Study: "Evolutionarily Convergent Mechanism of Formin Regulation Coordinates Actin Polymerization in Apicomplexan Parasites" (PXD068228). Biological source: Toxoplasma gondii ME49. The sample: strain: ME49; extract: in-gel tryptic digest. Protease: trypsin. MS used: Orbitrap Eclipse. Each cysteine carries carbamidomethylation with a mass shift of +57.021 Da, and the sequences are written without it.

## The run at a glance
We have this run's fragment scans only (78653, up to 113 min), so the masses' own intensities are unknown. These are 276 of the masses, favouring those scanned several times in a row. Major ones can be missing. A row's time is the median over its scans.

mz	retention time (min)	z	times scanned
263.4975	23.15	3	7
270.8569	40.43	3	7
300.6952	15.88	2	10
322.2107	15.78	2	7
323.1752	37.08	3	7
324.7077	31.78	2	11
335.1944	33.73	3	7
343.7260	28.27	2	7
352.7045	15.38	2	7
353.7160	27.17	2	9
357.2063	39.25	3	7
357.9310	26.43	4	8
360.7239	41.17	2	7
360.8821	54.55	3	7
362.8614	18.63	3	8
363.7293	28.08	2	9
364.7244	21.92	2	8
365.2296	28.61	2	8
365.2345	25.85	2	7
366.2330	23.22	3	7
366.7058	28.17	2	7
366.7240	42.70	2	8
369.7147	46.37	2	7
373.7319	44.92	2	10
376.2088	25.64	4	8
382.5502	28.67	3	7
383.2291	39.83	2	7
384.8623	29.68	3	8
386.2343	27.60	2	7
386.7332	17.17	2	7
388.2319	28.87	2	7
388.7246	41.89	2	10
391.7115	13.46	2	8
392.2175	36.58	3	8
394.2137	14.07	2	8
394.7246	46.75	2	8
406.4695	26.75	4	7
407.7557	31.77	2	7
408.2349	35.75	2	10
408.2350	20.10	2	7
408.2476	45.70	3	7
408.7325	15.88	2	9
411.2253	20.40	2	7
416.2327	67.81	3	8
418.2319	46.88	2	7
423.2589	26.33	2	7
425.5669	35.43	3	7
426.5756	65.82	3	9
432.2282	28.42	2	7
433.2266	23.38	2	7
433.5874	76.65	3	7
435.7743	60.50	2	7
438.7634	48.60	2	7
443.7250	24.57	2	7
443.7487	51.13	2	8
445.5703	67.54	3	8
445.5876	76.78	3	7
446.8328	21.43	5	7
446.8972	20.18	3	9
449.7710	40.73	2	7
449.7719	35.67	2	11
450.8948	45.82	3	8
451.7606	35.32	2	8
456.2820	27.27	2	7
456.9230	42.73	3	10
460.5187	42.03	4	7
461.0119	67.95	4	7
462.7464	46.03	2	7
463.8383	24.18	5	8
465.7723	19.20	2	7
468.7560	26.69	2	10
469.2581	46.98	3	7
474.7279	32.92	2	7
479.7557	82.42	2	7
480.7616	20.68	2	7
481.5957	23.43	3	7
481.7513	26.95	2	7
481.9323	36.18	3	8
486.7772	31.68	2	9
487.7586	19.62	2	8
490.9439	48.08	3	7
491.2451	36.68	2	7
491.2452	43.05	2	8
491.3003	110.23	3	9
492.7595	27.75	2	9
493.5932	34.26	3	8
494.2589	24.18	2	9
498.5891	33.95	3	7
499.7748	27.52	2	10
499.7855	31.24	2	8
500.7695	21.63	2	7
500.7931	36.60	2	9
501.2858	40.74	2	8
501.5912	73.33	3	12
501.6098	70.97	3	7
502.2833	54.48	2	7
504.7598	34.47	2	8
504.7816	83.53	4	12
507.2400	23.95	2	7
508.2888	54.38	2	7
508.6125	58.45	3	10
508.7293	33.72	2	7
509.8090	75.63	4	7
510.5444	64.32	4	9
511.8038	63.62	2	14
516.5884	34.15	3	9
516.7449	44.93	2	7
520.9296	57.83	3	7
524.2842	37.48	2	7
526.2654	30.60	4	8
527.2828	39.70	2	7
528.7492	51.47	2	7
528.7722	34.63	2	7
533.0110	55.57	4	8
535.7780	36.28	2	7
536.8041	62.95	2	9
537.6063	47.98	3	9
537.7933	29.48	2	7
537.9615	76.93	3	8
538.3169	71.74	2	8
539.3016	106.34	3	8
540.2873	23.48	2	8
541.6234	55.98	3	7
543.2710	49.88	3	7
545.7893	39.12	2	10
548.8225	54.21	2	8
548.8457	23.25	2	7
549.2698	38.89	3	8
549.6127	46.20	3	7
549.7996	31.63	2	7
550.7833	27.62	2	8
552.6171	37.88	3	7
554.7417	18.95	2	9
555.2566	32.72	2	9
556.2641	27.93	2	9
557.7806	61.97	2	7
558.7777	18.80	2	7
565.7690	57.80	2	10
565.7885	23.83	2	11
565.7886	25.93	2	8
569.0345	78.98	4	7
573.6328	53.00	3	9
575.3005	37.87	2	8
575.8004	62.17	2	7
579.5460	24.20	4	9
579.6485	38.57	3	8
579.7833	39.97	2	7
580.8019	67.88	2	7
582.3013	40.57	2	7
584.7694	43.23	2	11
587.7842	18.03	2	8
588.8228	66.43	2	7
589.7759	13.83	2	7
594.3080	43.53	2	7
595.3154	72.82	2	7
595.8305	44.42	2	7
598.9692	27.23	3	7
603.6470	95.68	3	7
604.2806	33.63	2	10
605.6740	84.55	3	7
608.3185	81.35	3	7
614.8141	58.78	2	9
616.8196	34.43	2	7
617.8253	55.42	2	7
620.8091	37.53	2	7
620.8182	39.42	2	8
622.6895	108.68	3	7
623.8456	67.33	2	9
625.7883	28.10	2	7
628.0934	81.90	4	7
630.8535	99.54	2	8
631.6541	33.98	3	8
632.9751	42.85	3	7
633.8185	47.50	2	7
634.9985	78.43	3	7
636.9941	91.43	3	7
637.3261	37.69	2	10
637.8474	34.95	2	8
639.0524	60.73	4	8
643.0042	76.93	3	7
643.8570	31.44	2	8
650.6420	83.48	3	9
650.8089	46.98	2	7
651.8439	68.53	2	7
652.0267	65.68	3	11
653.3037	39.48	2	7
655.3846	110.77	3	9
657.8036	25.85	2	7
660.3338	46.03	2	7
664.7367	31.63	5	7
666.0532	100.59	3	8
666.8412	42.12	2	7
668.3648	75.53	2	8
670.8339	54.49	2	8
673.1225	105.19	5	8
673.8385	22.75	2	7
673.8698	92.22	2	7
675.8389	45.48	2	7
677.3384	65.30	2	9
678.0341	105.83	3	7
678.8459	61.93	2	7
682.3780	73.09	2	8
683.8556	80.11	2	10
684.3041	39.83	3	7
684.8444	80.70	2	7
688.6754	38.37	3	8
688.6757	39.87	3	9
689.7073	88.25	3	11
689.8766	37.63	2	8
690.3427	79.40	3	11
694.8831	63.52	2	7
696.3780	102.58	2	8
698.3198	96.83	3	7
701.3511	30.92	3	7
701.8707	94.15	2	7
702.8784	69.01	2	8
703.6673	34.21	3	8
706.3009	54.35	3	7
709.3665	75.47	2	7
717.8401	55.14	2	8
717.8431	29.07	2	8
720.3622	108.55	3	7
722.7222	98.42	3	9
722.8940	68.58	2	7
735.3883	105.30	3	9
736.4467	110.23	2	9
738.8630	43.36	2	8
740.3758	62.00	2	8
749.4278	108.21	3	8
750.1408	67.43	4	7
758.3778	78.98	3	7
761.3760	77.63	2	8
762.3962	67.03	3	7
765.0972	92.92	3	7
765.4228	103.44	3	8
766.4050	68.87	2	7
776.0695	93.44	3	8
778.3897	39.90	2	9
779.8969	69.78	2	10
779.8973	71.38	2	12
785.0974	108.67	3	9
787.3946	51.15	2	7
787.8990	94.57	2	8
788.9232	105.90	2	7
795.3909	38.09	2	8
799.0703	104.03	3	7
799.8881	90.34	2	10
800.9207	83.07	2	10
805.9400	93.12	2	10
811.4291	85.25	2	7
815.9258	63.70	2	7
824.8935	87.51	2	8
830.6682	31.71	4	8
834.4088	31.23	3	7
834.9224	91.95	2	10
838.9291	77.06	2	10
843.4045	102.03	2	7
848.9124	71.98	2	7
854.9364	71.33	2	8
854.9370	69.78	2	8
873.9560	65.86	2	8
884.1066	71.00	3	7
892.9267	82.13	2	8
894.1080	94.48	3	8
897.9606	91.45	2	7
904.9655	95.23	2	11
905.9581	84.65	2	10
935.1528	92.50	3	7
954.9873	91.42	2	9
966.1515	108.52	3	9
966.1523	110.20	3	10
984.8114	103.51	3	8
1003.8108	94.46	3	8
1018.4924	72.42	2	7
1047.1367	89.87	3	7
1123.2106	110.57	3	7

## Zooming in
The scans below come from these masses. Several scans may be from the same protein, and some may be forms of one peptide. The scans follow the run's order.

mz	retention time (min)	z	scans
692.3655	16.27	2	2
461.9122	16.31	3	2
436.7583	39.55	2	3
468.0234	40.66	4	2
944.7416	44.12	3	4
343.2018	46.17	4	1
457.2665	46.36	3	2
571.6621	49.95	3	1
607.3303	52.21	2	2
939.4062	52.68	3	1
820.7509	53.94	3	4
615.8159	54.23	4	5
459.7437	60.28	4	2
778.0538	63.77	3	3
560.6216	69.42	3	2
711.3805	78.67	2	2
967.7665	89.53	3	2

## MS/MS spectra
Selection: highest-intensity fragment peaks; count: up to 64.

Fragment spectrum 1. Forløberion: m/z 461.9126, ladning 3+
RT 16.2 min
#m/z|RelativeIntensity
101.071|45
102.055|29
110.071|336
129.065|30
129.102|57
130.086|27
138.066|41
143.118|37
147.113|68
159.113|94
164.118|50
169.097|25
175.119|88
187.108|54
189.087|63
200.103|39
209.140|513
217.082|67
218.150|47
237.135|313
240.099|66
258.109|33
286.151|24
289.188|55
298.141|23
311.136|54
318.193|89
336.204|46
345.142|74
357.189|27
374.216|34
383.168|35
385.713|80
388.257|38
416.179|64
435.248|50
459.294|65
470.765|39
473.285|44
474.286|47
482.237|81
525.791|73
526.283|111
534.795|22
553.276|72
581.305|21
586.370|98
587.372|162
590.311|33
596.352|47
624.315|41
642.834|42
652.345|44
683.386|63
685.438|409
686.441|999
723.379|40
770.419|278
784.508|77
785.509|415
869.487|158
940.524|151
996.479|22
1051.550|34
Assignments: 147.113: y1 +K; 218.150: y2 +A; 289.188: y3 +A; 388.257: y4 +V; 459.294: y5 +A; 596.352: y6 +H; 683.386: y7 +S; 770.419: y8 +S; 385.713: y8++; 869.487: y9 +V; 435.248: y9++; 940.524: y10 +A; 470.765: y10++; 534.795: y11++ +Q; 642.834: y13++ +SE; 187.108: b2 +VS; 996.479: b10; 129.102: y1-H2O; 130.086: y1-NH3; 1051.550: y11-NH3; 525.791: y11-H2O++; 526.283: y11-NH3++; 590.311: y12-H2O++; 169.097: b2-H2O; 298.141: b3-H2O; 159.113: a2; 345.142: SEQ internal; 383.168: SSHA internal; 416.179: SEQA internal; 101.071: imm. Q; 102.055: imm. E; 110.071: imm. H
Likeliest peptide: VSEQAVSSHAVAAK (prob. 0.99)
Protein: Cwf21 protein (TGME49_282140, S8F6P8)
Another precursor seems to contribute: HVVLVAQR, charge 2, m/z 461.29; its peaks: 175.119: y1; 237.135: b2; 336.204: b3; 374.216: y3; 473.285: y4; 586.370: y5; 685.438: y6; 784.508: y7

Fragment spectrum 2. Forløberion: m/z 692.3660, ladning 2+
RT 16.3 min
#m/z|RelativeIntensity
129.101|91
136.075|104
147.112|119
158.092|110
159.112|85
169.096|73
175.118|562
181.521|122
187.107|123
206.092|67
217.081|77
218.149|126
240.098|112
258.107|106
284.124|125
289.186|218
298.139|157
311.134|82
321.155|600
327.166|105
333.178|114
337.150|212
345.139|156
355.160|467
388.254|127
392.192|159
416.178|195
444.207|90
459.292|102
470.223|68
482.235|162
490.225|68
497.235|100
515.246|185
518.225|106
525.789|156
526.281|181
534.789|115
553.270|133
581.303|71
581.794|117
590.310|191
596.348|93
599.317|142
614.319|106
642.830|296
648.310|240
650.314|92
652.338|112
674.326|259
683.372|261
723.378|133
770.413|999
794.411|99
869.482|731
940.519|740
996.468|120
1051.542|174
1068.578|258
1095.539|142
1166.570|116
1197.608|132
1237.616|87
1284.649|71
Same neutral mass as scan 1, in a different charge state and at about the same time. Shared peaks include scan 1's y4, y5, y6, y8, y9, y10, y11++ and y13++.
Assignments: 147.112: y1 +K; 218.149: y2 +A; 289.186: y3 +A; 388.254: y4 +V; 459.292: y5 +A; 596.348: y6 +H; 770.413: y8 +SS; 869.482: y9 +V; 940.519: y10 +A; 1068.578: y11 +Q; 534.789: y11++; 1197.608: y12 +E; 599.317: y12++; 1284.649: y13 +S; 642.830: y13++; 187.107: b2 +VS; 444.207: b4 +EQ; 515.246: b5 +A; 614.319: b6 +V; 996.468: b10; 1095.539: b11 +V; 1166.570: b12 +A; 1237.616: b13 +A; 129.101: y1-H2O; 1051.542: y11-NH3; 525.789: y11-H2O++; 526.281: y11-NH3++; 590.310: y12-H2O++; 169.096: b2-H2O; 298.139: b3-H2O; 497.235: b5-H2O; 490.225: b10-NH3++; 159.112: a2; 217.081: SE internal; 240.098: EQ-H2O internal; 258.107: EQ internal; 345.139: SEQ internal; 416.178: SEQA internal
Likeliest peptide: VSEQAVSSHAVAAK (prob. 0.99)
Protein: Cwf21 protein (TGME49_282140, S8F6P8)

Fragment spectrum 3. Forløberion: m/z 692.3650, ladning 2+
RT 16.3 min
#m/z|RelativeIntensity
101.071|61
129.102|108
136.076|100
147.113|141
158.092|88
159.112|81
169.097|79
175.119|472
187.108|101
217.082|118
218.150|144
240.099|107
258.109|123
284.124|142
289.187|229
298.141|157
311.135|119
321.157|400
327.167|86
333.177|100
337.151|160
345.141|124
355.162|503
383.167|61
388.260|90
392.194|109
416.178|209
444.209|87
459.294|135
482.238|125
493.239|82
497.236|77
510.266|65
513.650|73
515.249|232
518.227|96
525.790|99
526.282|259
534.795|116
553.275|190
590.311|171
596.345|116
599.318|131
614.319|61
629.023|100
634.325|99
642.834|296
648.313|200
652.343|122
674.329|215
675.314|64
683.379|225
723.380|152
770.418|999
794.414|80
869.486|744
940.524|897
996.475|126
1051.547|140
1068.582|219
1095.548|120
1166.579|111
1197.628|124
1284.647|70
Same neutral mass as scan 1, at another charge and at about the same time. Shared peaks include scan 1's y5, y6, y7, y8, y9, y10, y11++ and y13++.
Assignments: 147.113: y1 +K; 218.150: y2 +A; 289.187: y3 +A; 388.260: y4 +V; 459.294: y5 +A; 596.345: y6 +H; 683.379: y7 +S; 770.418: y8 +S; 869.486: y9 +V; 940.524: y10 +A; 1068.582: y11 +Q; 534.795: y11++; 1197.628: y12 +E; 599.318: y12++; 1284.647: y13 +S; 642.834: y13++; 187.108: b2 +VS; 444.209: b4 +EQ; 515.249: b5 +A; 614.319: b6 +V; 996.475: b10; 1095.548: b11 +V; 1166.579: b12 +A; 129.102: y1-H2O; 1051.547: y11-NH3; 525.790: y11-H2O++; 526.282: y11-NH3++; 590.311: y12-H2O++; 634.325: y13-NH3++; 169.097: b2-H2O; 298.141: b3-H2O; 497.236: b5-H2O; 159.112: a2; 217.082: SE internal; 240.099: EQ-H2O internal; 258.109: EQ internal; 345.141: SEQ internal; 383.167: SSHA internal; 416.178: SEQA internal; 101.071: imm. Q
Likeliest peptide: VSEQAVSSHAVAAK (prob. 0.99)
Protein: Cwf21 protein (TGME49_282140, S8F6P8)

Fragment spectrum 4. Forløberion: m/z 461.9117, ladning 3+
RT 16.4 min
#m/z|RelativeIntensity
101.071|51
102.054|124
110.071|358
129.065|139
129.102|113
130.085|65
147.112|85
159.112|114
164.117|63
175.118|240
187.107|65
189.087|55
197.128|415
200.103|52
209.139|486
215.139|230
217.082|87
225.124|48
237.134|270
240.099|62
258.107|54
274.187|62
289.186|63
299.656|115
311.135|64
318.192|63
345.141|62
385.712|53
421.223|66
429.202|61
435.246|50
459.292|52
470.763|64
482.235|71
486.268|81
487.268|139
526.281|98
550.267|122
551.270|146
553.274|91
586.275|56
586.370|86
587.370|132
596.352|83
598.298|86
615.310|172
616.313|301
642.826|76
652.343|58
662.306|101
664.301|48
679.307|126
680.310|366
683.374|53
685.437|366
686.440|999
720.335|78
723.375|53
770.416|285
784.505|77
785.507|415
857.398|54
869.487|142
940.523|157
The same neutral mass as scan 3, in a different charge state and at about the same time. Shared peaks include that scan's y3, y5, y6, y7, y8, y9, y10 and y13++.
Assignments: 147.112: y1 +K; 289.186: y3 +AA; 459.292: y5 +AV; 596.352: y6 +H; 683.374: y7 +S; 770.416: y8 +S; 385.712: y8++; 869.487: y9 +V; 435.246: y9++; 940.523: y10 +A; 470.763: y10++; 642.826: y13++ +SEQ; 187.107: b2 +VS; 129.102: y1-H2O; 130.085: y1-NH3; 526.281: y11-NH3++; 159.112: a2; 345.141: SEQ internal; 101.071: imm. Q; 102.054: imm. E; 110.071: imm. H
Likeliest peptide: VSEQAVSSHAVAAK (prob. 0.99)
Protein: Cwf21 protein (TGME49_282140, S8F6P8)

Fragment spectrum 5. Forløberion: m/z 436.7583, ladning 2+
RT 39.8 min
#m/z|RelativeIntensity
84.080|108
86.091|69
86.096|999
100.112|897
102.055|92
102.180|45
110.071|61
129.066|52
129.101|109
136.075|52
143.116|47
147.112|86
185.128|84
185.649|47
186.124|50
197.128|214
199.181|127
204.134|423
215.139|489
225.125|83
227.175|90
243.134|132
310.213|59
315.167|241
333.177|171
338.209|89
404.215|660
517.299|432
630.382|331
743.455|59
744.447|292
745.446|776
Assignments: 147.112: y1 +K; 204.134: y2 +G; 333.177: y3 +E; 404.215: y4 +A; 517.299: y5 +L; 630.382: y6 +L; 243.134: b2 +EL; 129.101: y1-H2O; 186.124: y2-H2O; 315.167: y3-H2O; 225.125: b2-H2O; 338.209: b3-H2O; 102.055: a1; 215.139: a2; 185.128: LA internal; 199.181: LL-CO internal; 227.175: LL internal; 84.080: imm. K-NH3; 86.096: imm. L/I
Likeliest peptide: ELLLAEGK (prob. 0.99)
Protein: Cwf21 protein (TGME49_282140, S8F6P8)

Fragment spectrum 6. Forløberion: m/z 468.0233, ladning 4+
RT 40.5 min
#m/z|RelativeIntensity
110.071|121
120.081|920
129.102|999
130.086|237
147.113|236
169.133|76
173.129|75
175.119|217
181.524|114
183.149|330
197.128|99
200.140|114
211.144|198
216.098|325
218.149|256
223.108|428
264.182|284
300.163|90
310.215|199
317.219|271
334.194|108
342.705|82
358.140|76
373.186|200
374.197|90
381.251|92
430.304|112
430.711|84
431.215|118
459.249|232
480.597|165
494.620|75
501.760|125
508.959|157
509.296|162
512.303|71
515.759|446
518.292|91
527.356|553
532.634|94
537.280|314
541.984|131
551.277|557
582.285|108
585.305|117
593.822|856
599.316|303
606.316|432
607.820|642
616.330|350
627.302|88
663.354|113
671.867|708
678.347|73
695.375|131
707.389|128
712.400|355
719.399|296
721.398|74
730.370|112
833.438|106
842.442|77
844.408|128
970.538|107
Assignments: 147.113: y1 +K; 218.149: y2 +A; 317.219: y3 +V; 430.304: y4 +I; 527.356: y5 +P; 264.182: y5++; 373.186: b3 +RTD; 374.197: b6++ +FAR; 515.759: b9++ +PGE; 551.277: b10++ +A; 607.820: b11++ +L; 671.867: b12++ +K; 480.597: b13+++ +P; 518.292: b14+++ +I; 129.102: y1-H2O; 130.086: y1-NH3; 200.140: y2-H2O; 730.370: b6-NH3; 663.354: b12-NH3++; 310.215: PIV internal; 381.251: PIVA internal; 120.081: imm. F
Likeliest peptide: RTDFARPGEALKPIVAK (prob. 0.99)
Protein: Cwf21 protein (TGME49_282140, S8F6P8)
Another precursor seems to contribute: TNIFHFR, charge 2, m/z 467.75; its peaks: 175.119: y1; 216.098: b2; 459.249: y3; 606.316: y4; 719.399: y5; 833.438: y6

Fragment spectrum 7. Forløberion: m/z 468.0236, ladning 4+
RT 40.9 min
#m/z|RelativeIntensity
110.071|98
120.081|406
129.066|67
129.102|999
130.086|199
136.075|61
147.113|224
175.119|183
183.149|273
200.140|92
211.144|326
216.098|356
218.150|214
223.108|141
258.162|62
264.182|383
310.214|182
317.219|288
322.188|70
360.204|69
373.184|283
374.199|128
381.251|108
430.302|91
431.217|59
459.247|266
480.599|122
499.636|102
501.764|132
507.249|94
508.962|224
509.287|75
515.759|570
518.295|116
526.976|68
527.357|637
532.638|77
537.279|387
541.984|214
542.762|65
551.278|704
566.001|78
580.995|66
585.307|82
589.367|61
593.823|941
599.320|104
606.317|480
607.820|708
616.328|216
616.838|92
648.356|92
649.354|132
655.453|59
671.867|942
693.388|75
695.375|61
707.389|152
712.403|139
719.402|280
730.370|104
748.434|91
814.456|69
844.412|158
The same precursor as scan 6 and at about the same time. Recurring here: scan 6's b13+++, b14+++, y1, y2, y3, y4, y5 and y5++.
Assignments: 147.113: y1 +K; 218.150: y2 +A; 317.219: y3 +V; 430.302: y4 +I; 527.357: y5 +P; 264.182: y5++; 655.453: y6 +K; 499.636: y14+++; 373.184: b3 +RTD; 374.199: b6++ +FAR; 515.759: b9++ +PGE; 551.278: b10++ +A; 607.820: b11++ +L; 671.867: b12++ +K; 480.599: b13+++ +P; 518.295: b14+++ +I; 129.102: y1-H2O; 130.086: y1-NH3; 200.140: y2-H2O; 730.370: b6-NH3; 507.249: b9-NH3++; 542.762: b10-NH3++; 183.149: PI-CO internal; 211.144: PI internal; 310.214: PIV internal; 381.251: PIVA internal; 120.081: imm. F
Likeliest peptide: RTDFARPGEALKPIVAK (prob. 0.99)
Protein: Cwf21 protein (TGME49_282140, S8F6P8)

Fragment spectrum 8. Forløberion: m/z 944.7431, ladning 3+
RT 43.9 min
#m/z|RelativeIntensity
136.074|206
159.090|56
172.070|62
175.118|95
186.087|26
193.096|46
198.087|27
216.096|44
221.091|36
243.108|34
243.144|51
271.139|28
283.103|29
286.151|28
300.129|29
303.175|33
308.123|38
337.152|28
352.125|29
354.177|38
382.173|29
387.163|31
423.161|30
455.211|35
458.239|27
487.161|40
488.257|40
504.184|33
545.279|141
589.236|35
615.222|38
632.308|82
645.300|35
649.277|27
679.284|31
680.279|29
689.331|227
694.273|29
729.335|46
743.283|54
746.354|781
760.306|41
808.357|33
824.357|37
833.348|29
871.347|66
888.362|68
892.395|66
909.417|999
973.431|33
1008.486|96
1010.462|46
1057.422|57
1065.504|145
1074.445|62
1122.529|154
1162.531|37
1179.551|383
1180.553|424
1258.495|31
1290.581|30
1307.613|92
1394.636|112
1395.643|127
Assignments: 175.118: y1 +R; 303.175: y2 +Q; 488.257: y4 +GQ; 545.279: y5 +G; 632.308: y6 +S; 689.331: y7 +G; 746.354: y8 +G; 909.417: y9 +Y; 455.211: y9++; 1008.486: y10 +V; 1065.504: y11 +G; 1122.529: y12 +G; 1179.551: y13 +G; 1307.613: y14 +Q; 1394.636: y15 +S; 172.070: b2 +GN; 243.108: b3 +A; 300.129: b4 +G; 504.184: b6 +GM[Oxidation]; 760.306: b8 +QQ; 888.362: b9 +Q; 1074.445: b10 +W; 286.151: y2-NH3; 729.335: y8-NH3; 892.395: y9-NH3; 1162.531: y13-NH3; 1290.581: y14-NH3; 645.300: y14-H2O++; 283.103: b4-NH3; 487.161: b6-NH3; 615.222: b7-NH3; 743.283: b8-NH3; 871.347: b9-NH3; 1057.422: b10-NH3; 1258.495: b13-NH3; 186.087: NA internal; 193.096: GY-CO internal; 198.087: SQ-H2O internal; 216.096: SQ internal; 221.091: GY internal; 271.139: GGGV internal; 308.123: SGY internal; 136.074: imm. Y; 159.090: imm. W; 1180.553: y13 isotope; 1395.643: y15 isotope
Likeliest peptide: GNAGGM[Oxidation]QQQWGSGYSQGGGVYGGSGGQQR (prob. 0.99)
Protein: RNA recognition motif-containing protein (TGME49_321500, S8FBK6)

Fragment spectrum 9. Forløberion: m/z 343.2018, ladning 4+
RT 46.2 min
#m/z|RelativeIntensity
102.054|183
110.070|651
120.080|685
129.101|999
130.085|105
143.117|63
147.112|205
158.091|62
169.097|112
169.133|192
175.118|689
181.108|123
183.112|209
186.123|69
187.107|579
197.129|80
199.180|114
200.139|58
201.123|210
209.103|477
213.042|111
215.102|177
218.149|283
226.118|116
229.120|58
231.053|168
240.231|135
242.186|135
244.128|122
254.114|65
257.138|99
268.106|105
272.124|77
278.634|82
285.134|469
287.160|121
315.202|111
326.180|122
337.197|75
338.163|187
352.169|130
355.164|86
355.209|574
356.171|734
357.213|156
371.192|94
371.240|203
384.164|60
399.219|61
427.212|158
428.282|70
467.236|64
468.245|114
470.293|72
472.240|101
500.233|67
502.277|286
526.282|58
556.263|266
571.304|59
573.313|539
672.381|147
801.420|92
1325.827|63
Assignments: 147.112: y1 +K; 218.149: y2 +A; 355.209: y3 +H; 502.277: y4 +F; 573.313: y5 +A; 287.160: y5++; 672.381: y6 +V; 801.420: y7 +E; 470.293: b4; 129.101: y1-H2O; 130.085: y1-NH3; 200.139: y2-H2O; 201.123: y2-NH3; 337.197: y3-H2O; 169.133: b3-H2O++; 199.180: a2; 356.171: AFH internal; 357.213: LKD internal; 472.240: KDVE internal; 102.054: imm. E; 110.070: imm. H; 120.080: imm. F
Likeliest peptide: LLKDVEVAFHAK (prob. 0.99)
Protein: Cwf21 protein (TGME49_282140, S8F6P8)

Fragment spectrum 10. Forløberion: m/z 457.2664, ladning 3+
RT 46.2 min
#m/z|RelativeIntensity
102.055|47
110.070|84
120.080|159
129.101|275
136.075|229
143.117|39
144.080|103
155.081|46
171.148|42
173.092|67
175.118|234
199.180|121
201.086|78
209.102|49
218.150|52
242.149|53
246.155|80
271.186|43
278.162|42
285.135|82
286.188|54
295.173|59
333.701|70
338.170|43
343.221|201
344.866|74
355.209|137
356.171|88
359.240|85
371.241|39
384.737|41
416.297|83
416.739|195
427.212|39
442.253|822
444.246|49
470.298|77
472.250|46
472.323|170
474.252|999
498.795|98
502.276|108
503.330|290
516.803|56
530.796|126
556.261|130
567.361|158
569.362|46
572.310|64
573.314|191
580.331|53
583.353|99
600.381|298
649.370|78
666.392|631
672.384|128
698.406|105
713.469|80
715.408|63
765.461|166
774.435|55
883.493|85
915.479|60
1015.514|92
Same neutral mass as scan 9, at another charge and at about the same time. Recurring here: that scan's b4, y2, y3, y4, y5 and y6.
Assignments: 218.150: y2 +AK; 355.209: y3 +H; 502.276: y4 +F; 573.314: y5 +A; 672.384: y6 +V; 1015.514: y9 +DVE; 572.310: y10++ +K; 470.298: b4; 569.362: b5 +V; 698.406: b6 +E; 129.101: y1-H2O; 199.180: a2; 102.055: imm. E; 110.070: imm. H; 120.080: imm. F
Likeliest peptide: LLKDVEVAFHAK (prob. 0.99)
Protein: Cwf21 protein (TGME49_282140, S8F6P8)

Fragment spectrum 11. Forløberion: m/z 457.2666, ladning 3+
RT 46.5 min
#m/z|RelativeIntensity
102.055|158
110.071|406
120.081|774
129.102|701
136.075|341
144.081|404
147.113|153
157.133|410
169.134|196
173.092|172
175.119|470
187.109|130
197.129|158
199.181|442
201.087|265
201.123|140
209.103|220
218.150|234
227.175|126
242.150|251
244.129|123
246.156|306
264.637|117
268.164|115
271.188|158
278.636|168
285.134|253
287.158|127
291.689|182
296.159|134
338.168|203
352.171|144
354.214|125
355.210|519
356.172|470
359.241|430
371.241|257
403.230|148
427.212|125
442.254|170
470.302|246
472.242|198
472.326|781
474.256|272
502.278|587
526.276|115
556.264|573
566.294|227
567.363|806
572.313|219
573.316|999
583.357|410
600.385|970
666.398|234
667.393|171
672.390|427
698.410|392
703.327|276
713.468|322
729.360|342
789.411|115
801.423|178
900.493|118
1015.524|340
The same neutral mass as scan 9, in a different charge state and at about the same time. Shared peaks include scan 9's y1, y2, y3, y4, y5, y5++, y6 and y7.
Assignments: 147.113: y1 +K; 218.150: y2 +A; 355.210: y3 +H; 502.278: y4 +F; 573.316: y5 +A; 287.158: y5++; 672.390: y6 +V; 801.423: y7 +E; 900.493: y8 +V; 1015.524: y9 +D; 572.313: y10++ +K; 227.175: b2 +LL; 470.302: b4 +KD; 698.410: b6 +VE; 129.102: y1-H2O; 201.123: y2-NH3; 169.134: b3-H2O++; 199.181: a2; 356.172: AFH internal; 427.212: AFHA internal; 472.242: KDVE internal; 102.055: imm. E; 110.071: imm. H; 120.081: imm. F
Likeliest peptide: LLKDVEVAFHAK (prob. 0.99)
Protein: Cwf21 protein (TGME49_282140, S8F6P8)

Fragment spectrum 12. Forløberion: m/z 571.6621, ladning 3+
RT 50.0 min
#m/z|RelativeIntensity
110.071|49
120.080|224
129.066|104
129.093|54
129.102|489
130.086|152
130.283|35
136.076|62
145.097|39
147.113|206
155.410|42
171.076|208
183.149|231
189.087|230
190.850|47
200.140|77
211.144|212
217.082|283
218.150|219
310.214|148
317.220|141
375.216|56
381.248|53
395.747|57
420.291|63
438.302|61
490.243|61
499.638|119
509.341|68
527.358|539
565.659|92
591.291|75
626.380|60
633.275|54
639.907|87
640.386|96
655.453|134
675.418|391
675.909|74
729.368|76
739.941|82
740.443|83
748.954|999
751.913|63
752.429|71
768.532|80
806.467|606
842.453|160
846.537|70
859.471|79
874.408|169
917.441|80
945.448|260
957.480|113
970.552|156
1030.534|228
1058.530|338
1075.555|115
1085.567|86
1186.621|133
Relative to scan 6, this peptide measures about 156.10 Da lighter. The peaks in common include scan 6's y1, y2, y3 and y5. Shifted by that mass: that scan's b3 to 217.082 (b2 here).
Assignments: 147.113: y1 +K; 218.150: y2 +A; 317.220: y3 +V; 527.358: y5 +PI; 655.453: y6 +K; 768.532: y7 +L; 420.291: y8++ +A; 639.907: y12++; 675.418: y13++ +A; 748.954: y14++ +F; 499.638: y14+++; 806.467: y15++ +D; 217.082: b2 +TD; 591.291: b5 +FAR; 874.408: b8 +PGE; 945.448: b9 +A; 1058.530: b10 +L; 1186.621: b11 +K; 129.102: y1-H2O; 130.086: y1-NH3; 200.140: y2-H2O; 739.941: y14-H2O++; 740.443: y14-NH3++; 189.087: a2; 1030.534: a10; 565.659: parent-H2O+++; 183.149: PI-CO internal; 211.144: PI internal; 310.214: PIV internal; 375.216: FAR internal; 381.248: PIVA internal; 490.243: DFAR internal; 120.080: imm. F
Likeliest peptide: TDFARPGEALKPIVAK (prob. 0.99)
Protein: Cwf21 protein (TGME49_282140, S8F6P8)

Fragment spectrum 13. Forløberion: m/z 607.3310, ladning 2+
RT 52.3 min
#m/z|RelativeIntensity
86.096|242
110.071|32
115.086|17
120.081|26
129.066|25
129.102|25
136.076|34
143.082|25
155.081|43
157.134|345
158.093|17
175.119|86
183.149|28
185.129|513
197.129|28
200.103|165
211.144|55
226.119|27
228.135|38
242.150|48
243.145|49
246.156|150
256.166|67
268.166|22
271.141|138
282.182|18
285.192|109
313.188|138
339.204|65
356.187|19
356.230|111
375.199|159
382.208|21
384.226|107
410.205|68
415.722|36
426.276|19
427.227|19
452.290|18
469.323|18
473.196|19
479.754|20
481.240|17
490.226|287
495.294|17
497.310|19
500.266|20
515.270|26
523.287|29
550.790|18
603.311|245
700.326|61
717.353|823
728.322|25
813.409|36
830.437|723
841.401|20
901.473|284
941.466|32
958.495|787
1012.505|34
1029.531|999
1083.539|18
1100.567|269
Assignments: 175.119: y1 +R; 246.156: y2 +A; 375.199: y3 +E; 490.226: y4 +D; 603.311: y5 +I; 717.353: y6 +N; 830.437: y7 +L; 415.722: y7++; 901.473: y8 +A; 958.495: y9 +G; 479.754: y9++; 1029.531: y10 +A; 515.270: y10++; 1100.567: y11 +A; 550.790: y11++; 185.129: b2 +LA; 256.166: b3 +A; 313.188: b4 +G; 384.226: b5 +A; 497.310: b6 +L; 158.093: y1-NH3; 473.196: y4-NH3; 700.326: y6-NH3; 813.409: y7-NH3; 941.466: y9-NH3; 1012.505: y10-NH3; 1083.539: y11-NH3; 157.134: a2; 285.192: a4; 356.230: a5; 115.086: AA-CO internal; 129.066: AG internal; 143.082: AA internal; 200.103: AAG internal; 228.135: LN internal; 242.150: GAL internal; 271.141: AAGA internal; 86.096: imm. L/I
Likeliest peptide: LAAGALNIDEAR (prob. 0.99)
Protein: Cwf21 protein (TGME49_282140, S8F6P8)

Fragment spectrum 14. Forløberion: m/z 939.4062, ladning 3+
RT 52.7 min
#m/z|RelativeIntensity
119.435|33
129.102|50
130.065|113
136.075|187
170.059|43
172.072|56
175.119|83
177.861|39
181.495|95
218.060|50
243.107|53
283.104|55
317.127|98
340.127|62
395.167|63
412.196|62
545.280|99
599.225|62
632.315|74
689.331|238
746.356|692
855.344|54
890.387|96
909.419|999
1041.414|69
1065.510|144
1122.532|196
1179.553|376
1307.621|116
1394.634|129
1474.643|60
Against scan 8, the neutral mass is about 16.01 Da lighter. Recurring here: that scan's y7, y8, y9, y11, y12, y13, y14 and y15.
Assignments: 175.119: y1 +R; 545.280: y5; 632.315: y6 +S; 689.331: y7 +G; 746.356: y8 +G; 909.419: y9 +Y; 1065.510: y11 +GV; 1122.532: y12 +G; 1179.553: y13 +G; 1307.621: y14 +Q; 1394.634: y15 +S; 172.072: b2 +GN; 243.107: b3 +A; 283.104: b4-NH3; 340.127: b5-NH3; 599.225: b7-NH3; 855.344: b9-NH3; 1041.414: b10-NH3; 317.127: GMQ internal; 136.075: imm. Y
Likeliest peptide: GNAGGMQQQWGSGYSQGGGVYGGSGGQQR (prob. 0.90)
Protein: RNA recognition motif-containing protein (TGME49_321500, S8FBK6)

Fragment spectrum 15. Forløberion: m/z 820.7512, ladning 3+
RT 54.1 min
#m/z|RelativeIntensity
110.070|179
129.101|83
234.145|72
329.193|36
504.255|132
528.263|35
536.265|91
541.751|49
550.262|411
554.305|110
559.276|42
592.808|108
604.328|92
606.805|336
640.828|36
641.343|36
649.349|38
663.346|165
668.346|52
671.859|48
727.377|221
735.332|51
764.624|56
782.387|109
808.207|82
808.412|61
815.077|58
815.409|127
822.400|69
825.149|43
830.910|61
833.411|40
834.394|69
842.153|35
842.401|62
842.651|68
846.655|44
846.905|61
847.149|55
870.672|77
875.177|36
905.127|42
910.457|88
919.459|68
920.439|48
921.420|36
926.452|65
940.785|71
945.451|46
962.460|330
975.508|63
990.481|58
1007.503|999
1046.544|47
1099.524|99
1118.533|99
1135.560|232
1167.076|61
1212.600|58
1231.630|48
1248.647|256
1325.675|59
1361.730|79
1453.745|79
Assignments: 329.193: y3 +GPR; 554.305: y5 +PQ; 668.346: y6 +N; 782.387: y7 +N; 910.457: y8 +Q; 1007.503: y9 +P; 504.255: y9++; 1135.560: y10 +Q; 1248.647: y11 +L; 1361.730: y12 +L; 735.332: b6; 834.394: b7 +V; 962.460: b8 +Q; 1099.524: b9 +H; 550.262: b9++; 1212.600: b10 +L; 606.805: b10++; 1325.675: b11 +L; 663.346: b11++; 1453.745: b12 +Q; 727.377: b12++; 990.481: y9-NH3; 1118.533: y10-NH3; 1231.630: y11-NH3; 541.751: b9-NH3++; 815.077: parent-NH3+++; 110.070: imm. H; 815.409: parent-NH3+++ isotope
Likeliest peptide: KGEEQYVQHLLQPQNNPQGPR (prob. 0.99)
Protein: RNA recognition motif-containing protein (TGME49_321500, S8FBK6)

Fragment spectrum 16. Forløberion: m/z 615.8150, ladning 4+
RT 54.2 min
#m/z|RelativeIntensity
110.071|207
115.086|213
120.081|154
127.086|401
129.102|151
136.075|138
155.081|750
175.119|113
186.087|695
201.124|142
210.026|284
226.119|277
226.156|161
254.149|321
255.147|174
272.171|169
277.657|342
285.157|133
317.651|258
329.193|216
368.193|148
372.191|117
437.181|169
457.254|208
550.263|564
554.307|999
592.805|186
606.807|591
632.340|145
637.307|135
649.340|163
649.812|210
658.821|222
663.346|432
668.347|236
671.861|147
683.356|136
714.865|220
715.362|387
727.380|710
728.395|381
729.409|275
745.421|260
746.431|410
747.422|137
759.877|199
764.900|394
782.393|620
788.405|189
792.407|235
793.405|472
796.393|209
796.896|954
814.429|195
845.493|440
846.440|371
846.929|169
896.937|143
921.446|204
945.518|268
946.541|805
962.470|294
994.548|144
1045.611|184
Same neutral mass as scan 15, in a different charge state and at about the same time. The peaks in common include that scan's b9++, b10++, b11++, b12++, y3, y5, y6 and y7.
Assignments: 175.119: y1 +R; 272.171: y2 +P; 329.193: y3 +G; 457.254: y4 +Q; 554.307: y5 +P; 277.657: y5++; 668.347: y6 +N; 782.393: y7 +N; 962.470: b8; 550.263: b9++ +H; 606.807: b10++ +L; 663.346: b11++ +L; 727.380: b12++ +Q; 896.937: b15++ +PQN; 255.147: y2-NH3; 110.071: imm. H; 136.075: imm. Y
Likeliest peptide: KGEEQYVQHLLQPQNNPQGPR (prob. 0.99)
Protein: RNA recognition motif-containing protein (TGME49_321500, S8FBK6)

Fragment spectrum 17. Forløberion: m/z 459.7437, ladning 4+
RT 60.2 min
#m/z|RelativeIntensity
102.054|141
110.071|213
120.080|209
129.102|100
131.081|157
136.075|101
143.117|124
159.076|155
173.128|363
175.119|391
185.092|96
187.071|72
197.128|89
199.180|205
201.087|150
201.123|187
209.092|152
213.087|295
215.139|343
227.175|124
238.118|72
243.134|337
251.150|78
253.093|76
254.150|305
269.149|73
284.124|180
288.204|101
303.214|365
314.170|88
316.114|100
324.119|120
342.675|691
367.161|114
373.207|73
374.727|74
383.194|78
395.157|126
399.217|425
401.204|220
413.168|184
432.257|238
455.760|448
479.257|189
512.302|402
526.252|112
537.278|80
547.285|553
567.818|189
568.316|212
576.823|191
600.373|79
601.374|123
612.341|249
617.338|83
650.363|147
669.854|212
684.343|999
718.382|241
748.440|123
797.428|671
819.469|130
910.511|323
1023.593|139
Assignments: 175.119: y1 +R; 303.214: y2 +K; 432.257: y3 +E; 547.285: y4 +D; 684.343: y5 +H; 342.675: y5++; 797.428: y6 +L; 399.217: y6++; 910.511: y7 +L; 455.760: y7++; 1023.593: y8 +L; 512.302: y8++; 576.823: y9++ +E; 612.341: y10++ +A; 669.854: y11++ +D; 718.382: y12++ +P; 479.257: y12+++; 159.076: b2 +AS; 401.204: b4 +LE; 567.818: y9-H2O++; 254.150: b3-H2O; 383.194: b4-H2O; 131.081: a2; 373.207: a4; 173.128: SL-CO internal; 185.092: PD-CO internal; 187.071: DA internal; 199.180: LL-CO internal; 201.087: AE internal; 201.123: SL internal; 213.087: PD internal; 215.139: LE-CO internal; 227.175: LL internal; 243.134: LE internal; 251.150: LH internal; 253.093: HD internal; 284.124: PDA internal; 314.170: AEL internal; 316.114: DAE internal; 413.168: EPDA internal; 526.252: PDAEL internal; 102.054: imm. E; 110.071: imm. H; 568.316: y9-H2O++ isotope
Likeliest peptide: ASLEPDAELLLHDEKR (prob. 0.99)
Protein: Cwf21 protein (TGME49_282140, S8F6P8)

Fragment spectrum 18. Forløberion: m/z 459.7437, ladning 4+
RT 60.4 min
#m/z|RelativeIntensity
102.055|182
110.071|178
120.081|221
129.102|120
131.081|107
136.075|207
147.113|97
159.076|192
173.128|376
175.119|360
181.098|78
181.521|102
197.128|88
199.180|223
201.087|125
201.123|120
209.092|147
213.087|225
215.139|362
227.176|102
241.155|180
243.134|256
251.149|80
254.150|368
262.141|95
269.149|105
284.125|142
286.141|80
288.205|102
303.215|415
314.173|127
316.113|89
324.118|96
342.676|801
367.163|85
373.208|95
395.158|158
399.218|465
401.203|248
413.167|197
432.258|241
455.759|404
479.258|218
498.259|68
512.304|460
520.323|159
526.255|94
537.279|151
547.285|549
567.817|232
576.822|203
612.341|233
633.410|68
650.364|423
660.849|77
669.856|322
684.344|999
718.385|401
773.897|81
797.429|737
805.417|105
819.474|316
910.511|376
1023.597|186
Same precursor as scan 17 and at about the same time. Recurring here: scan 17's y7++, y8, y8++, y9++, y10++, y11++, y12++ and y12+++.
Assignments: 175.119: y1 +R; 303.215: y2 +K; 432.258: y3 +E; 547.285: y4 +D; 684.344: y5 +H; 342.676: y5++; 797.429: y6 +L; 399.218: y6++; 910.511: y7 +L; 455.759: y7++; 1023.597: y8 +L; 512.304: y8++; 576.822: y9++ +E; 612.341: y10++ +A; 669.856: y11++ +D; 718.385: y12++ +P; 479.258: y12+++; 159.076: b2 +AS; 401.203: b4 +LE; 498.259: b5 +P; 567.817: y9-H2O++; 660.849: y11-H2O++; 773.897: y13-H2O++; 254.150: b3-H2O; 131.081: a2; 373.208: a4; 173.128: SL-CO internal; 199.180: LL-CO internal; 201.087: AE internal; 201.123: SL internal; 213.087: PD internal; 215.139: LE-CO internal; 227.176: LL internal; 243.134: LE internal; 251.149: LH internal; 284.125: PDA internal; 314.173: AEL internal; 316.113: DAE internal; 413.167: EPDA internal; 526.255: PDAEL internal; 102.055: imm. E; 110.071: imm. H
Likeliest peptide: ASLEPDAELLLHDEKR (prob. 0.99)
Protein: Cwf21 protein (TGME49_282140, S8F6P8)

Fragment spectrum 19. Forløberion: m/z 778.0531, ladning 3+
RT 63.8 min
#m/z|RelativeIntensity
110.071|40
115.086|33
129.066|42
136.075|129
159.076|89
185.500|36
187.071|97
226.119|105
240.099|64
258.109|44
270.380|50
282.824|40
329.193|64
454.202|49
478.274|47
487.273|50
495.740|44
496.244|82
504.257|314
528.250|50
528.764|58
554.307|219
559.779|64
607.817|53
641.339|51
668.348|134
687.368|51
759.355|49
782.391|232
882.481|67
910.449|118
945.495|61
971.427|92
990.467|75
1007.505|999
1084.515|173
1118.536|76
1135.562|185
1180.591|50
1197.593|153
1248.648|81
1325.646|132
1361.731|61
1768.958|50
Relative to scan 16, this peptide measures about 128.09 Da lighter. Recurring here: scan 16's y3, y5, y6 and y7.
Assignments: 329.193: y3 +GPR; 554.307: y5 +PQ; 668.348: y6 +N; 782.391: y7 +N; 910.449: y8 +Q; 1007.505: y9 +P; 504.257: y9++; 1135.562: y10 +Q; 1248.648: y11 +L; 1361.731: y12 +L; 187.071: b2 +GE; 971.427: b8; 1084.515: b9 +L; 1197.593: b10 +L; 1325.646: b11 +Q; 990.467: y9-NH3; 495.740: y9-NH3++; 1118.536: y10-NH3; 159.076: a2; 226.119: QP internal; 240.099: EQ-H2O internal; 258.109: EQ internal; 454.202: PQNN internal; 110.071: imm. H; 136.075: imm. Y
Likeliest peptide: GEEQYVQHLLQPQNNPQGPR (prob. 0.99)
Protein: RNA recognition motif-containing protein (TGME49_321500, S8FBK6)

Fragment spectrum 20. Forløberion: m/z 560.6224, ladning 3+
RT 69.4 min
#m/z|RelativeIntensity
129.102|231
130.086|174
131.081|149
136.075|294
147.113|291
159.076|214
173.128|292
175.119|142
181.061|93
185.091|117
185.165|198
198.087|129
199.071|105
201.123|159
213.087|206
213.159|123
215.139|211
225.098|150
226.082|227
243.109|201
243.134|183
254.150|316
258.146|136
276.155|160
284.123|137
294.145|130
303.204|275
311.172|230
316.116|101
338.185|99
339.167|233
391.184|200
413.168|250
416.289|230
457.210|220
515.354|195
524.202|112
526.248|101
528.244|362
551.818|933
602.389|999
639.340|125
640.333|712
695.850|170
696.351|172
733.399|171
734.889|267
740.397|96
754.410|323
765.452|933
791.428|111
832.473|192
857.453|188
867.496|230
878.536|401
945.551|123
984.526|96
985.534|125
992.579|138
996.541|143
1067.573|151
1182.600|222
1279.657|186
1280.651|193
Against scan 17, this peptide measures about 156.10 Da lighter. Recurring here: that scan's b2. Shifted by that mass: scan 17's y2 to 147.113 (y1 here), y3 to 276.155 (y2 here), y4 to 391.184 (y3 here), y5 to 528.244 (y4 here), y7 to 754.410 (y6 here).
Assignments: 147.113: y1 +K; 276.155: y2 +E; 391.184: y3 +D; 528.244: y4 +H; 754.410: y6 +LL; 867.496: y7 +L; 996.541: y8 +E; 1067.573: y9 +A; 1182.600: y10 +D; 1279.657: y11 +P; 640.333: y11++; 159.076: b2 +AS; 129.102: y1-H2O; 130.086: y1-NH3; 258.146: y2-H2O; 695.850: y12-H2O++; 696.351: y12-NH3++; 254.150: b3-H2O; 131.081: a2; 284.123: PDA internal; 316.116: DAE internal; 413.168: EPDA internal; 526.248: PDAEL internal; 639.340: PDAELL internal; 1280.651: y11 isotope
Likeliest peptide: ASLEPDAELLLHDEK (prob. 0.99)
Protein: Cwf21 protein (TGME49_282140, S8F6P8)
Another precursor seems to contribute: QNLYSVLGVK, charge 2, m/z 560.82; its peaks: 243.109: b2; 303.204: y3; 416.289: y4; 515.354: y5; 602.389: y6; 765.452: y7; 878.536: y8; 992.579: y9

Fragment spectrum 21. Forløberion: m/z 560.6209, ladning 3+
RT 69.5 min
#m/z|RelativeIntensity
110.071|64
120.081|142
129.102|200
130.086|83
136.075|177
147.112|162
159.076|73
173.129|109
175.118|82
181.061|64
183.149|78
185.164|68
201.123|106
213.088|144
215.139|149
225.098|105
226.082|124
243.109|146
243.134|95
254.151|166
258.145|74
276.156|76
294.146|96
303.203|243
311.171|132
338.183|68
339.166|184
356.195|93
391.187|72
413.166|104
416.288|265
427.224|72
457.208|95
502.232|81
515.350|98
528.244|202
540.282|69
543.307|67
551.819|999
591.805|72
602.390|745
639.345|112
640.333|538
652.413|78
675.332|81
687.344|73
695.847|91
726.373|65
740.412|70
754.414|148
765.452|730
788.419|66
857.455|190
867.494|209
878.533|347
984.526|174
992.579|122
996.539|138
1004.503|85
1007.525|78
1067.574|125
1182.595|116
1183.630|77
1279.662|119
The same precursor as scan 20 and at about the same time. The peaks in common include scan 20's y4, y6, y7, y8, y9, y10, y11 and y11++.
Assignments: 147.112: y1 +K; 276.156: y2 +E; 391.187: y3 +D; 528.244: y4 +H; 754.414: y6 +LL; 867.494: y7 +L; 996.539: y8 +E; 1067.574: y9 +A; 1182.595: y10 +D; 591.805: y10++; 1279.662: y11 +P; 640.333: y11++; 159.076: b2 +AS; 129.102: y1-H2O; 130.086: y1-NH3; 258.145: y2-H2O; 695.847: y12-H2O++; 254.151: b3-H2O; 413.166: EPDA internal; 110.071: imm. H
Likeliest peptide: ASLEPDAELLLHDEK (prob. 0.99)
Protein: Cwf21 protein (TGME49_282140, S8F6P8)
Another precursor seems to contribute: QNLYSVLGVK, charge 2, m/z 560.82; its peaks: 243.109: b2; 303.203: y3; 356.195: b3; 416.288: y4; 602.390: y6; 765.452: y7; 878.533: y8; 992.579: y9

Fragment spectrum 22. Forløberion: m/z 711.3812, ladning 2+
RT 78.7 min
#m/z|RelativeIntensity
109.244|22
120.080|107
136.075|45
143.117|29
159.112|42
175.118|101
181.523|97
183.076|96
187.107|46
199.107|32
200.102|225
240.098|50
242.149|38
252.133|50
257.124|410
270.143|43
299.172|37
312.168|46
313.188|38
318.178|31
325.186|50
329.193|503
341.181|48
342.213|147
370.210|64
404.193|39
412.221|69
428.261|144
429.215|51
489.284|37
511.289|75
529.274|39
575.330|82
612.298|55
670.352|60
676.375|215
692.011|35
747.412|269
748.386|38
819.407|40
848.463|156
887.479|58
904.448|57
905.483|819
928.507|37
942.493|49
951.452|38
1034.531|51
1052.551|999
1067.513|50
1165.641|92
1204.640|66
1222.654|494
Assignments: 175.118: y1 +R; 329.193: y3 +PG; 428.261: y4 +V; 575.330: y5 +F; 676.375: y6 +T; 747.412: y7 +A; 848.463: y8 +T; 905.483: y9 +G; 1052.551: y10 +F; 1165.641: y11 +L; 1222.654: y12 +G; 200.102: b2 +AQ; 257.124: b3 +G; 370.210: b4 +L; 312.168: y3-NH3; 887.479: y9-H2O; 1034.531: y10-H2O; 1204.640: y12-H2O; 183.076: b2-NH3; 240.098: b3-NH3; 342.213: a4; 299.172: QGL internal; 318.178: GLF internal; 120.080: imm. F
Likeliest peptide: AQGLFGTATFVPGR (prob. 0.99)
Protein: Cwf21 protein (TGME49_282140, S8F6P8)

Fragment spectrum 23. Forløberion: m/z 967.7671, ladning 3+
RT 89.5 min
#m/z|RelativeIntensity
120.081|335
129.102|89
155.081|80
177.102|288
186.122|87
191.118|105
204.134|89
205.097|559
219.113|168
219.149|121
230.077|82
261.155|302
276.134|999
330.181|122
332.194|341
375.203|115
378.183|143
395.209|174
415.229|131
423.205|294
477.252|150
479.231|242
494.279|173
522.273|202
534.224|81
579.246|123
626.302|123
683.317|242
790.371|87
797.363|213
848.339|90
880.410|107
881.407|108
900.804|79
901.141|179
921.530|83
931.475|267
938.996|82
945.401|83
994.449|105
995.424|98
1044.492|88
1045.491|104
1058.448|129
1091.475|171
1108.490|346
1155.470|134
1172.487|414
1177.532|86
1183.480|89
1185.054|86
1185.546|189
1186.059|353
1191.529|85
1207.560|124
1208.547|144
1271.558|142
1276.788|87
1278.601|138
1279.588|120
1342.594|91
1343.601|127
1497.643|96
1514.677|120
Assignments: 204.134: y2 +GK; 261.155: y3 +G; 332.194: y4 +A; 479.231: y5 +M[Oxidation]; 626.302: y6 +F; 683.317: y7 +G; 797.363: y8 +N; 1058.448: y10 +NM[Oxidation]; 1172.487: y11 +N; 1271.558: y12 +V; 1342.594: y13 +A; 1514.677: y15 +AT; 205.097: b2 +GF; 276.134: b3 +A; 423.205: b4 +F; 522.273: b5 +V; 129.102: y1-H2O; 186.122: y2-H2O; 415.229: y5-CH4SO; 994.449: y10-CH4SO; 1108.490: y11-CH4SO; 1155.470: y11-NH3; 1207.560: y12-CH4SO; 1278.601: y13-CH4SO; 1497.643: y15-NH3; 177.102: a2; 395.209: a4; 494.279: a5; 191.118: FA-CO internal; 219.113: FA internal; 230.077: DN internal; 120.081: imm. F; 1343.601: y13 isotope
Likeliest peptide: GFAFVSYDNVESAATAVNNM[Oxidation]NGFM[Oxidation]AGGK (prob. 0.99)
Protein: RNA recognition motif-containing protein (TGME49_321500, S8FBK6)

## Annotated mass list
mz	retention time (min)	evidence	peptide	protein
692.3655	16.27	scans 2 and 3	VSEQAVSSHAVAAK	Cwf21 protein (S8F6P8)
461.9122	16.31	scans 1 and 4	VSEQAVSSHAVAAK	Cwf21 protein (S8F6P8)
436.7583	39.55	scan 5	ELLLAEGK	Cwf21 protein (S8F6P8)
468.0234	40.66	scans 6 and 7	RTDFARPGEALKPIVAK	Cwf21 protein (S8F6P8)
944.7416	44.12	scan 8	GNAGGM[Oxidation]QQQWGSGYSQGGGVYGGSGGQQR	RNA recognition motif-containing protein (S8FBK6)
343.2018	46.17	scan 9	LLKDVEVAFHAK	Cwf21 protein (S8F6P8)
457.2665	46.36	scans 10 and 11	LLKDVEVAFHAK	Cwf21 protein (S8F6P8)
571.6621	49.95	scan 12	TDFARPGEALKPIVAK	Cwf21 protein (S8F6P8)
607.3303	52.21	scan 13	LAAGALNIDEAR	Cwf21 protein (S8F6P8)
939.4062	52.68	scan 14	GNAGGMQQQWGSGYSQGGGVYGGSGGQQR	RNA recognition motif-containing protein (S8FBK6)
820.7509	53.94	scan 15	KGEEQYVQHLLQPQNNPQGPR	RNA recognition motif-containing protein (S8FBK6)
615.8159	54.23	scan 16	KGEEQYVQHLLQPQNNPQGPR	RNA recognition motif-containing protein (S8FBK6)
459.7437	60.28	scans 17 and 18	ASLEPDAELLLHDEKR	Cwf21 protein (S8F6P8)
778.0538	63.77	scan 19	GEEQYVQHLLQPQNNPQGPR	RNA recognition motif-containing protein (S8FBK6)
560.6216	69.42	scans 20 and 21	ASLEPDAELLLHDEK	Cwf21 protein (S8F6P8)
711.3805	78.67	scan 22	AQGLFGTATFVPGR	Cwf21 protein (S8F6P8)
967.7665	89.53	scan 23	GFAFVSYDNVESAATAVNNM[Oxidation]NGFM[Oxidation]AGGK	RNA recognition motif-containing protein (S8FBK6)

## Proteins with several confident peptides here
- Scans 1, 2, 3, 4, 5, 6, 7, 9, 10, 11, 12, 13, 17, 18, 20, 21 and 22: 9 peptides of Cwf21 protein (TGME49_282140, S8F6P8). These scans cover residues 30-46, 50-65, 76-83, 99-110, 116-129, 146-159 and 166-177 of its 669 residues.
- Scans 8, 14, 15, 16, 19 and 23: 4 peptides of RNA recognition motif-containing protein (TGME49_321500, S8FBK6). These scans cover residues 387-414 and 422-471 of its 475 residues.